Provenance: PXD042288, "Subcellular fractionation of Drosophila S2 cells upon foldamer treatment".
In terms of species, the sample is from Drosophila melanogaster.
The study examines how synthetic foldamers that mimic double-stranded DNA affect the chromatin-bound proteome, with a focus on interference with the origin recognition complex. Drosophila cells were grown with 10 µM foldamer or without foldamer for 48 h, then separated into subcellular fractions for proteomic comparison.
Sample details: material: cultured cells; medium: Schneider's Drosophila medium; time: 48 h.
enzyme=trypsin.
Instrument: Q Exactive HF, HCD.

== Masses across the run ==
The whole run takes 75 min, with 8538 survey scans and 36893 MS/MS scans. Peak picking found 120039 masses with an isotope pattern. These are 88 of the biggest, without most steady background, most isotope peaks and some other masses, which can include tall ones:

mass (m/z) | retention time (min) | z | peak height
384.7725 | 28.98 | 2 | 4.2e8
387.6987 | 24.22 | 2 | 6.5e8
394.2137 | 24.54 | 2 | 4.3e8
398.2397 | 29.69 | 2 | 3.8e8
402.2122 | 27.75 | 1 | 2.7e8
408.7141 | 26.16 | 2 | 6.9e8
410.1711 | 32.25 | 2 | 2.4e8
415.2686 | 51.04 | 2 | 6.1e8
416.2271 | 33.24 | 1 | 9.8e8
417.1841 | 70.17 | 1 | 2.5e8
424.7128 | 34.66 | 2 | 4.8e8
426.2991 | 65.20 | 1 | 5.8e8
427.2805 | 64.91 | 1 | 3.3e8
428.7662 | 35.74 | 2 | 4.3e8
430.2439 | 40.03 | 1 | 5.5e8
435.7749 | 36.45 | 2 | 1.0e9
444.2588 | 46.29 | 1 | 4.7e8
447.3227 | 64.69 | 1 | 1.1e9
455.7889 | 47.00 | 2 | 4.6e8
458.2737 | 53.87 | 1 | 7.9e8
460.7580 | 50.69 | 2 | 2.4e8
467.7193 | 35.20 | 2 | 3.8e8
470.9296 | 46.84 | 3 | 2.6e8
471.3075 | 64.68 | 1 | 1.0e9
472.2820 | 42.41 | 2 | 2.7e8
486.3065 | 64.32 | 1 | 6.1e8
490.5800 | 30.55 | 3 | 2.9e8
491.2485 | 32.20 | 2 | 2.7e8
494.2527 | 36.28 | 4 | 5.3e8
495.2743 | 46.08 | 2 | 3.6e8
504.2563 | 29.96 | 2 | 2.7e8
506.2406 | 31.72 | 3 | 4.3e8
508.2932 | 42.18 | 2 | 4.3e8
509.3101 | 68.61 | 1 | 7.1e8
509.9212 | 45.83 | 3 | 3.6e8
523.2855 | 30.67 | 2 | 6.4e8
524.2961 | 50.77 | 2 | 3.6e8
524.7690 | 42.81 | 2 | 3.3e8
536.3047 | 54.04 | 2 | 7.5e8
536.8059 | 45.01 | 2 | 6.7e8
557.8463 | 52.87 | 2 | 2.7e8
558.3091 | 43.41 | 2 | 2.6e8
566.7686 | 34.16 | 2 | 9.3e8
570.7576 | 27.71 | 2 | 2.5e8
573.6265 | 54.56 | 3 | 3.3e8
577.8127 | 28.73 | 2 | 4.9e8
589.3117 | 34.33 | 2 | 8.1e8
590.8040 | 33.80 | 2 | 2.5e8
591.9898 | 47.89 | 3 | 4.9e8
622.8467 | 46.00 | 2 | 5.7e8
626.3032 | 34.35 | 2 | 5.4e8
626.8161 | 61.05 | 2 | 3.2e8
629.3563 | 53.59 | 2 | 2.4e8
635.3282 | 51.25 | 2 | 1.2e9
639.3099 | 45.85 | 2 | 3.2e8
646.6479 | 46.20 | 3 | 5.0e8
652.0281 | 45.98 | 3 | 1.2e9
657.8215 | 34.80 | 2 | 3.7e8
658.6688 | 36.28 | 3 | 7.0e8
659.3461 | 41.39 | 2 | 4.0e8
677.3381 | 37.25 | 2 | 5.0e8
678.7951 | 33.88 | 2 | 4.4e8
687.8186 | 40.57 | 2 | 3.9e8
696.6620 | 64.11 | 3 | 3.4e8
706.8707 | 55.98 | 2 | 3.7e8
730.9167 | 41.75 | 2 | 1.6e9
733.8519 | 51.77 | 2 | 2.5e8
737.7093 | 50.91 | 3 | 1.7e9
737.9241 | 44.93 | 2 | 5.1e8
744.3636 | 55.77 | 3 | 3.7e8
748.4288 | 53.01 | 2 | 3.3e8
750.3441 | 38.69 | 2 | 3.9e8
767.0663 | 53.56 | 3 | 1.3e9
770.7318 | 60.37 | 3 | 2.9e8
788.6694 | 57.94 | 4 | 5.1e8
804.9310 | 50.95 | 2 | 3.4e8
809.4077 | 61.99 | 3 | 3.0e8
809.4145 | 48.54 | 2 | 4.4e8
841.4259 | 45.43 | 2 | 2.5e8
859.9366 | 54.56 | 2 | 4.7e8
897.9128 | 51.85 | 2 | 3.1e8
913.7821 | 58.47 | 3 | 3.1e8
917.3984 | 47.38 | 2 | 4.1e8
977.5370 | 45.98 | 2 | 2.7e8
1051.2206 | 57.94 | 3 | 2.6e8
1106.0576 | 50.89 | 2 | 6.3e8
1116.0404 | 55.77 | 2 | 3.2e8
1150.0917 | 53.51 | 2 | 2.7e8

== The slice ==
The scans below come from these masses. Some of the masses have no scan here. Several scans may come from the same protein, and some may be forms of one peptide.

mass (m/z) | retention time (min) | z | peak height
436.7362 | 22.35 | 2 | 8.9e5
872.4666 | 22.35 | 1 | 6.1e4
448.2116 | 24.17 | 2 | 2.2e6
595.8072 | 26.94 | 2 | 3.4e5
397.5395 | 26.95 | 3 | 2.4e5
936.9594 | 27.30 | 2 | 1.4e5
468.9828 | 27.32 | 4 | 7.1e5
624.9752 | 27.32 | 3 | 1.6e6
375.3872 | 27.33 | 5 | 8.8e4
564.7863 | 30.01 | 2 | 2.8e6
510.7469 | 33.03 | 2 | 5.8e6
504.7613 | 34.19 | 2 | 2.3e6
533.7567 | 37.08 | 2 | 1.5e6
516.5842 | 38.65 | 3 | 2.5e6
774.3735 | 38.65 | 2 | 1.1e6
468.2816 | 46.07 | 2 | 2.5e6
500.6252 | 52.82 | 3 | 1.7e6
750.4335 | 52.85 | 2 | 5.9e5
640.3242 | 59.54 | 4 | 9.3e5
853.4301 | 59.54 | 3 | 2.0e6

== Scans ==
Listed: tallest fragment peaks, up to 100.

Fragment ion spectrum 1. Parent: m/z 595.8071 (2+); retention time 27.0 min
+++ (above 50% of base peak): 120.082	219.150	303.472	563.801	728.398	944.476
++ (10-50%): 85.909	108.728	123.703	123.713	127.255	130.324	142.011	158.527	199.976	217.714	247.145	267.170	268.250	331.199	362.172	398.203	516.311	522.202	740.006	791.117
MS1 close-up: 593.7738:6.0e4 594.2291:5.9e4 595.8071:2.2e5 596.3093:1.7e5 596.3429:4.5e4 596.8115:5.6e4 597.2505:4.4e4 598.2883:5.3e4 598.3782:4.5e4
Ranked matches: {"VFDTPDGKPSK": "confident, 99%"}
From: Actin-related protein 2/3 complex subunit 3 (Arpc3B, Q9VX82)
Fragment ions: 331.199 y3, 516.311 y5, 728.398 y7, 944.476 y9, 247.145 b2, 362.172 b3, 219.150 a2, 398.203 int PDGK, 120.082 imm. F

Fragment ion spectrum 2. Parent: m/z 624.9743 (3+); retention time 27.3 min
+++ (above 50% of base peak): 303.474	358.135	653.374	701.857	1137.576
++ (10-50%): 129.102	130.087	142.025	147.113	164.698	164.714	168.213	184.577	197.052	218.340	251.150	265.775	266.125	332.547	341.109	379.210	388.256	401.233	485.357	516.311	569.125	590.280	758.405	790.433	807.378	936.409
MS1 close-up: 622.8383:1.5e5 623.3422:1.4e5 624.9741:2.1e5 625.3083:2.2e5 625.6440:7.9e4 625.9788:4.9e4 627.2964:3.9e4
Ranked matches: {"NDQIHQAEFHHQQIK": "confident, 99%"}
From: ATP synthase F1 subunit epsilon (BcDNA:RE33866, Q0E8X8)
Fragment ions: 147.113 y1, 388.256 y3, 516.311 y4, 653.374 y5, 790.433 y6, 1137.576 y9, 701.857 y11++, 758.405 y12++, 358.135 b3, 807.378 b7, 936.409 b8, 129.102 y1-H2O, 130.087 y1-NH3, 341.109 b3-NH3, 251.150 int IH, 266.125 int HQ, 379.210 int QIH

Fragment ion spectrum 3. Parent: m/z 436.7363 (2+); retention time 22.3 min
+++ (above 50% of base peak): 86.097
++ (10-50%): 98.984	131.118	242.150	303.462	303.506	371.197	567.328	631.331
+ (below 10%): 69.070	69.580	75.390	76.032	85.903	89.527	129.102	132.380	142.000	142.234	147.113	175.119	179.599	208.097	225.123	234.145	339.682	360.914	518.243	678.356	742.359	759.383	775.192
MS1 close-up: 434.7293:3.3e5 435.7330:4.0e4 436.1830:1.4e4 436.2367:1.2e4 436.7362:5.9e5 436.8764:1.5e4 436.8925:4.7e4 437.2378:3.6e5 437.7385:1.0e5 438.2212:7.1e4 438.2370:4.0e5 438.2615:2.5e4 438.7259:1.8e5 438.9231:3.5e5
Ranked matches: {"IQIM[Oxidation]HSK": "confident, 99%"}
From: Spermine synthase, isoform C (Sms, X2JB05)
Fragment ions: 147.113 y1, 234.145 y2, 518.243 y4, 631.331 y5, 759.383 y6, 242.150 b2, 129.102 y1-H2O, 567.328 y5-CH4SO, 742.359 y6-NH3, 225.123 b2-NH3, 86.097 imm. L/I

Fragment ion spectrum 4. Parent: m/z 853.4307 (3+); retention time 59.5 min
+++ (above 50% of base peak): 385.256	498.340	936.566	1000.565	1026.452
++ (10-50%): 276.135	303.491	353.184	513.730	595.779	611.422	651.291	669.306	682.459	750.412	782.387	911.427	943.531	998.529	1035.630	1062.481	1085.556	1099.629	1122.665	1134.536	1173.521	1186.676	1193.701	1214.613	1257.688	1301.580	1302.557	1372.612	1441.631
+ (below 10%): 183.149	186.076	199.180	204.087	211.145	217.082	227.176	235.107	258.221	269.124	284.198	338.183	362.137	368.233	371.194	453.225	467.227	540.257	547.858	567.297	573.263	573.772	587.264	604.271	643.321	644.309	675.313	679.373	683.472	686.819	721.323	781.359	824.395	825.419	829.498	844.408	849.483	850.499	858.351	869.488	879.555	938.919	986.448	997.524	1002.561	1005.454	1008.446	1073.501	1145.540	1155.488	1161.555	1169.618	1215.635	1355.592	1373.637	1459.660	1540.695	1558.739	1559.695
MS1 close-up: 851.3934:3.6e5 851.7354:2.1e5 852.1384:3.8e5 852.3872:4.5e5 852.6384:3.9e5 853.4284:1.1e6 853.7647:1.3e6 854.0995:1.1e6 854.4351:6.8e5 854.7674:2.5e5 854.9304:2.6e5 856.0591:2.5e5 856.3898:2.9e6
Ranked matches: {"PAFHSEIEDFQASVGNM[Oxidation]ALLPLR": "confident, 99%"}
From: Actin-related protein 2/3 complex subunit 3 (Arpc3B, Q9VX82)
Fragment ions: 385.256 y3, 498.340 y4, 611.422 y5, 682.459 y6, 829.498 y7, 943.531 y8, 1000.565 y9, 1099.629 y10, 1186.676 y11, 1257.688 y12, 453.225 b4, 540.257 b5, 669.306 b6, 782.387 b7, 911.427 b8, 1026.452 b9, 513.730 b9++, 1173.521 b10, 587.264 b10++, 1301.580 b11, 651.291 b11++, 1372.612 b12, 686.819 b12++, 1459.660 b13, 1558.739 b14, 938.919 b17++, 368.233 y3-NH3, 936.566 y9-CH4SO, 1035.630 y10-CH4SO, 1122.665 y11-CH4SO, 1169.618 y11-NH3, 1193.701 y12-CH4SO, 1008.446 b9-H2O, 1355.592 b12-NH3, 1441.631 b13-H2O, 721.323 b13-H2O++, 1540.695 b14-H2O, 183.149 int LP-CO, 199.180 int LL-CO, 211.145 int LP, 217.082 int SE, 227.176 int LL, 276.135 int FQ, 467.227 int HSEI

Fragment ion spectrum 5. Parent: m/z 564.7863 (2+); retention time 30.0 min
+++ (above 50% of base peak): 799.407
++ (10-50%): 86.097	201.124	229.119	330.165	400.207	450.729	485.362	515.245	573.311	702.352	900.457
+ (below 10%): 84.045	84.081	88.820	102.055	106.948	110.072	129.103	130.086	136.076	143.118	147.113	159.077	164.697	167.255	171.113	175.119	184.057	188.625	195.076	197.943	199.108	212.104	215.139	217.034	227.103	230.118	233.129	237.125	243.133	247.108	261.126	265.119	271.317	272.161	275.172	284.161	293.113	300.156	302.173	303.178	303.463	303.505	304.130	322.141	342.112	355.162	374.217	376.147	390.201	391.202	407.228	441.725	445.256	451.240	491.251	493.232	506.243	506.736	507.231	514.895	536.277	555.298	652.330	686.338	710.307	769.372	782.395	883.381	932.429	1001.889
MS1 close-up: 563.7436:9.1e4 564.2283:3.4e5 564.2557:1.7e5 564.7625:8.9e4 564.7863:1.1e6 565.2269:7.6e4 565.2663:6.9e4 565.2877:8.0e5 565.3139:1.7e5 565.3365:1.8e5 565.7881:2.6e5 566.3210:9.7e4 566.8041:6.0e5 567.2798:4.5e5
Ranked matches: {"DLTPEQAAQR": "confident, 99%"}
From: Probable galactose-1-phosphate uridylyltransferase (Galt, Q9VMA2)
Fragment ions: 175.119 y1, 303.178 y2, 374.217 y3, 445.256 y4, 573.311 y5, 702.352 y6, 799.407 y7, 400.207 y7++, 900.457 y8, 450.729 y8++, 229.119 b2, 330.165 b3, 391.202 y7-H2O++, 441.725 y8-H2O++, 201.124 a2, 302.173 a3, 171.113 int TP-CO, 199.108 int TP, 215.139 int LT, 227.103 int PE, 355.162 int PEQ, 84.045 imm. E-H2O, 86.097 imm. L/I, 102.055 imm. E

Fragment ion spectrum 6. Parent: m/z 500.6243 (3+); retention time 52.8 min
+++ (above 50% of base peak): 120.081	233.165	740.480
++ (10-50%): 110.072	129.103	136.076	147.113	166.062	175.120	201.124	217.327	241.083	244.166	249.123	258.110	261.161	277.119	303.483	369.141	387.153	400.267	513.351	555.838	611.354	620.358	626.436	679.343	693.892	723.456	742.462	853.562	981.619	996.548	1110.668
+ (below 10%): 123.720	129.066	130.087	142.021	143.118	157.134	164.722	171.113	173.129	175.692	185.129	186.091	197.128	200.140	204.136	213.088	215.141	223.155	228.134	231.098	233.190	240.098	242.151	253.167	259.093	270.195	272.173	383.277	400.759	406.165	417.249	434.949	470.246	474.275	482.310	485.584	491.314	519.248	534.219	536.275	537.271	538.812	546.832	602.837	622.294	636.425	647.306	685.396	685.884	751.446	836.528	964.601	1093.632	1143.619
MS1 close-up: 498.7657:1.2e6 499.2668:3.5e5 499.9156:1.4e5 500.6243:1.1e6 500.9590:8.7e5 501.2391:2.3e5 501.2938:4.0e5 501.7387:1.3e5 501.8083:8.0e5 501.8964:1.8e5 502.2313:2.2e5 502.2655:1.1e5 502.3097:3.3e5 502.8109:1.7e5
Ranked matches: {"LFEEQLNLLRPK": "confident, 99%"}
From: Spermine synthase, isoform C (Sms, X2JB05)
Fragment ions: 147.113 y1, 244.166 y2, 400.267 y3, 513.351 y4, 626.436 y5, 740.480 y6, 853.562 y7, 981.619 y8, 491.314 y8++, 1110.668 y9, 555.838 y9++, 620.358 y10++, 693.892 y11++, 261.161 b2, 519.248 b4, 647.306 b5, 129.103 y1-H2O, 130.087 y1-NH3, 723.456 y6-NH3, 836.528 y7-NH3, 964.601 y8-NH3, 1093.632 y9-NH3, 546.832 y9-H2O++, 611.354 y10-H2O++, 233.165 a2, 200.140 int LN-CO, 228.134 int LN, 231.098 int EE-CO, 240.098 int EQ-H2O, 241.083 int EE-H2O, 242.151 int QL, 249.123 int FE-CO, 258.110 int EQ, 259.093 int EE, 270.195 int LR, 277.119 int FE, 369.141 int EEQ-H2O, 383.277 int LLR, 387.153 int EEQ, 534.219 int FEEQ, 120.081 imm. F

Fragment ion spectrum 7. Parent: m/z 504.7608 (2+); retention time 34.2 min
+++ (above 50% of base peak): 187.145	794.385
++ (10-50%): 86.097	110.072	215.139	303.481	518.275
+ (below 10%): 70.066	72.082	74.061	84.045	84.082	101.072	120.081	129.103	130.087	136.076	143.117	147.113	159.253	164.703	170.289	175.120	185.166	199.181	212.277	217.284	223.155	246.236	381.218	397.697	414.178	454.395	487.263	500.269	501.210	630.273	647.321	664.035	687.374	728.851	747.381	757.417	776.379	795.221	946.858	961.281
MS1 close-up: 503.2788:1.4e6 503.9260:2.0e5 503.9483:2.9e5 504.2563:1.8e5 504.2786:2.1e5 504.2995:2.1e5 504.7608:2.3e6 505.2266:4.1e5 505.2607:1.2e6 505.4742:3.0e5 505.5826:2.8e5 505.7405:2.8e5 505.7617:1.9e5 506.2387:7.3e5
Ranked matches: {"TIFEHSFK": "confident, 99%"}
From: Spermine synthase, isoform C (Sms, X2JB05)
Fragment ions: 147.113 y1, 381.218 y3, 518.275 y4, 647.321 y5, 794.385 y6, 397.697 y6++, 215.139 b2, 129.103 y1-H2O, 130.087 y1-NH3, 500.269 y4-H2O, 776.379 y6-H2O, 74.061 a1, 187.145 a2, 414.178 int FEH, 501.210 int FEHS, 84.045 imm. E-H2O, 84.082 imm. K-NH3, 86.097 imm. L/I, 110.072 imm. H, 120.081 imm. F

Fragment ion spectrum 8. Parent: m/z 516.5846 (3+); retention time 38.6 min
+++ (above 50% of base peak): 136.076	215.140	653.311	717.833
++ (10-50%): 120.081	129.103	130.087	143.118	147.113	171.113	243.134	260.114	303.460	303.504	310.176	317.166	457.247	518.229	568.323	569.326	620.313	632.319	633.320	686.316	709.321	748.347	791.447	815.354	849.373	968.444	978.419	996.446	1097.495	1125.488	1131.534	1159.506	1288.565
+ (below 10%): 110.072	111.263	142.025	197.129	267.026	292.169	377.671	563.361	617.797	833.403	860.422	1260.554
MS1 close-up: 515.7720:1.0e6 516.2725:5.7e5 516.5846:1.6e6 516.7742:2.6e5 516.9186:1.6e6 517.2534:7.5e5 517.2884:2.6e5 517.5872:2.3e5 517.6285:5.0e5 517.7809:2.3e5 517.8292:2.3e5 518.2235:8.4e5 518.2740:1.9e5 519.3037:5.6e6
Ranked matches: {"LEAAREEEYFYK": "confident, 99%"}
From: ATP synthase F1 subunit epsilon (BcDNA:RE33866, Q0E8X8)
Fragment ions: 147.113 y1, 310.176 y2, 457.247 y3, 620.313 y4, 617.797 y9++, 653.311 y10++, 717.833 y11++, 243.134 b2, 129.103 y1-H2O, 130.087 y1-NH3, 292.169 y2-H2O, 709.321 y11-NH3++, 215.140 a2, 120.081 imm. F, 136.076 imm. Y

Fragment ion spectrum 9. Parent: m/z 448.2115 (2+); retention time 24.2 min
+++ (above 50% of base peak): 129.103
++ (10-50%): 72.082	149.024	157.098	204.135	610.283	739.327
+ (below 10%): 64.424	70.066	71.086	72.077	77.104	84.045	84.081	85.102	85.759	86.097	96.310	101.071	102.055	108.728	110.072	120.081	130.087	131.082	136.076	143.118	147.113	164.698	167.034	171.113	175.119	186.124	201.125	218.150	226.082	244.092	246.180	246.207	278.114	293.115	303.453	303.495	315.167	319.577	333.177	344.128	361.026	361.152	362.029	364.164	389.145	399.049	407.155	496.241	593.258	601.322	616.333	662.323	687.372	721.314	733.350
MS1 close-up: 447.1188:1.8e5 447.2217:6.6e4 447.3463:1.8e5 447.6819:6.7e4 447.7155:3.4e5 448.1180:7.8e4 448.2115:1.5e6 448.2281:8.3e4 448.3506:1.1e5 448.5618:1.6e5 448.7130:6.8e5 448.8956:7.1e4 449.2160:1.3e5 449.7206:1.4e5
Ranked matches: {"GVENYEGK": "confident, 99%"}
From: Spermine synthase, isoform C (Sms, X2JB05)
Fragment ions: 147.113 y1, 204.135 y2, 333.177 y3, 496.241 y4, 610.283 y5, 739.327 y6, 157.098 b2, 130.087 y1-NH3, 186.124 y2-H2O, 315.167 y3-H2O, 593.258 y5-NH3, 721.314 y6-H2O, 129.103 a2, 226.082 int EN-H2O, 244.092 int EN, 278.114 int NY, 293.115 int YE, 389.145 int ENY-H2O, 407.155 int ENY, 72.082 imm. V, 84.045 imm. E-H2O, 84.081 imm. K-NH3, 102.055 imm. E, 136.076 imm. Y

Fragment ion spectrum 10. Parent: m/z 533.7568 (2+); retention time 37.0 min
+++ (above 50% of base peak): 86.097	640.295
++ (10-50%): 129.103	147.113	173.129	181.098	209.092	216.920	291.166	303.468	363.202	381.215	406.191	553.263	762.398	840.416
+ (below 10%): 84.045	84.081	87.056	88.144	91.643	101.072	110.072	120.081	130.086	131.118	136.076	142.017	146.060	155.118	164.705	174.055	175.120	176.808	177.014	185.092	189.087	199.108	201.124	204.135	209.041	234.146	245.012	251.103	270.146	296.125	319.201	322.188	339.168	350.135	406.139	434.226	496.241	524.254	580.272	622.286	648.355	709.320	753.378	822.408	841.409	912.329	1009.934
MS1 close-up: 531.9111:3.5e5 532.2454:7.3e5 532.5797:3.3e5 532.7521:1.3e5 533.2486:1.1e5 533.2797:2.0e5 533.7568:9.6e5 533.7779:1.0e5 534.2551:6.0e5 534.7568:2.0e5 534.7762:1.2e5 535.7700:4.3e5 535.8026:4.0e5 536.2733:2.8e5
Ranked matches: {"EPSISFDSGK": "confident, 99%"}
From: Spermine synthase, isoform C (Sms, X2JB05)
Fragment ions: 147.113 y1, 204.135 y2, 291.166 y3, 406.191 y4, 553.263 y5, 640.295 y6, 753.378 y7, 840.416 y8, 129.103 y1-H2O, 130.086 y1-NH3, 622.286 y6-H2O, 822.408 y8-H2O, 209.092 b2-H2O, 296.125 b3-H2O, 496.241 b5-H2O, 199.108 a2, 173.129 int SI-CO, 185.092 int PS, 201.124 int SI, 350.135 int SFD, 84.045 imm. E-H2O, 84.081 imm. K-NH3, 86.097 imm. L/I, 120.081 imm. F

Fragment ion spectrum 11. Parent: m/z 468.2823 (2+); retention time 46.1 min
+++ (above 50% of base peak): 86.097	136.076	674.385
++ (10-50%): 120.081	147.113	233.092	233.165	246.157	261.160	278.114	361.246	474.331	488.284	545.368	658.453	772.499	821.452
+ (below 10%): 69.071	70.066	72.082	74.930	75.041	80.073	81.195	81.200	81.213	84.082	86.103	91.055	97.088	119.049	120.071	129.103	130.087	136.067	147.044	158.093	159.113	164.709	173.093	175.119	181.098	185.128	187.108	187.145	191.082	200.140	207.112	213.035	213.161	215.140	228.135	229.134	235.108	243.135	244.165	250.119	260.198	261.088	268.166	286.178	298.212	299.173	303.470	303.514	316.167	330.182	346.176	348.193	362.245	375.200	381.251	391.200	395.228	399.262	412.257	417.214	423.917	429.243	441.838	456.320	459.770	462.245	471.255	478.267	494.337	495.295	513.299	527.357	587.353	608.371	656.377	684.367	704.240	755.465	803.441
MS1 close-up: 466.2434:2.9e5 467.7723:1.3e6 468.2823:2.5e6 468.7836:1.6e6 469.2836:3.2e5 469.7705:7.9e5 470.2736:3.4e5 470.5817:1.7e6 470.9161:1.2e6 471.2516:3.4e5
Ranked matches: {"YNLALTIK": "confident, 99%"}
From: Probable galactose-1-phosphate uridylyltransferase (Galt, Q9VMA2)
Fragment ions: 147.113 y1, 260.198 y2, 361.246 y3, 474.331 y4, 545.368 y5, 658.453 y6, 772.499 y7, 278.114 b2, 391.200 b3, 129.103 y1-H2O, 130.087 y1-NH3, 456.320 y4-H2O, 527.357 y5-H2O, 755.465 y7-NH3, 261.088 b2-NH3, 250.119 a2, 459.770 prec-NH3++, 185.128 int LA, 187.145 int LT-CO, 200.140 int NL-CO, 215.140 int LT, 228.135 int NL, 268.166 int ALT-H2O, 286.178 int ALT, 298.212 int LAL, 299.173 int NLA, 399.262 int LALT, 412.257 int NLAL, 84.082 imm. K-NH3, 86.097 imm. L/I, 136.076 imm. Y

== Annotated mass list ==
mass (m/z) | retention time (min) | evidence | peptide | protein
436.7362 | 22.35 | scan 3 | IQIM[Oxidation]HSK | Sms
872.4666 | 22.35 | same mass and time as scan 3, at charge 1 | IQIM[Oxidation]HSK | Sms
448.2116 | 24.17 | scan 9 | GVENYEGK | Sms
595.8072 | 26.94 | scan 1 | VFDTPDGKPSK | Arpc3B
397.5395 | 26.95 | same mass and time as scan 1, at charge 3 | VFDTPDGKPSK | Arpc3B
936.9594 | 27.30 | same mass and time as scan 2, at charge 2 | NDQIHQAEFHHQQIK | ATP synthase F1 subunit epsilon (Q0E8X8)
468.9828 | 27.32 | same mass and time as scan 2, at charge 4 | NDQIHQAEFHHQQIK | ATP synthase F1 subunit epsilon (Q0E8X8)
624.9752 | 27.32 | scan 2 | NDQIHQAEFHHQQIK | ATP synthase F1 subunit epsilon (Q0E8X8)
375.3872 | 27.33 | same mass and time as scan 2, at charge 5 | NDQIHQAEFHHQQIK | ATP synthase F1 subunit epsilon (Q0E8X8)
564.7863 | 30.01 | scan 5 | DLTPEQAAQR | Galt
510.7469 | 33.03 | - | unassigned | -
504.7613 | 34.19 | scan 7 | TIFEHSFK | Sms
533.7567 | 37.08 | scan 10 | EPSISFDSGK | Sms
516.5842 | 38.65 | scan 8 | LEAAREEEYFYK | ATP synthase F1 subunit epsilon (Q0E8X8)
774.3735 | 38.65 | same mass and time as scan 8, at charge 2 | LEAAREEEYFYK | ATP synthase F1 subunit epsilon (Q0E8X8)
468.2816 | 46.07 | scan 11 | YNLALTIK | Galt
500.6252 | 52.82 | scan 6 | LFEEQLNLLRPK | Sms
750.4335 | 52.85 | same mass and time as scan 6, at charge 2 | LFEEQLNLLRPK | Sms
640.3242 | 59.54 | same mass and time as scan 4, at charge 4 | PAFHSEIEDFQASVGNM[Oxidation]ALLPLR | Arpc3B
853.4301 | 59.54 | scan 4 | PAFHSEIEDFQASVGNM[Oxidation]ALLPLR | Arpc3B

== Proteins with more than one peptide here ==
- Scans 1 and 4: 2 peptides of Actin-related protein 2/3 complex subunit 3 (Arpc3B, Q9VX82). These scans cover residues 2-24 and 144-154 of its 174 residues.
- Scans 2 and 8: 2 peptides of ATP synthase F1 subunit epsilon (BcDNA:RE33866, Q0E8X8). These scans cover residues 53-64 and 75-89 of its 107 residues.
- Scans 3, 6, 7, 9 and 10: 5 peptides of Spermine synthase, isoform C (Sms, X2JB05). These scans cover residues 89-98, 154-160, 189-196, 300-307 and 330-341 of its 457 residues.
- Scans 5 and 11: 2 peptides of Probable galactose-1-phosphate uridylyltransferase (Galt, Q9VMA2). These scans cover residues 252-259 and 328-337 of its 350 residues.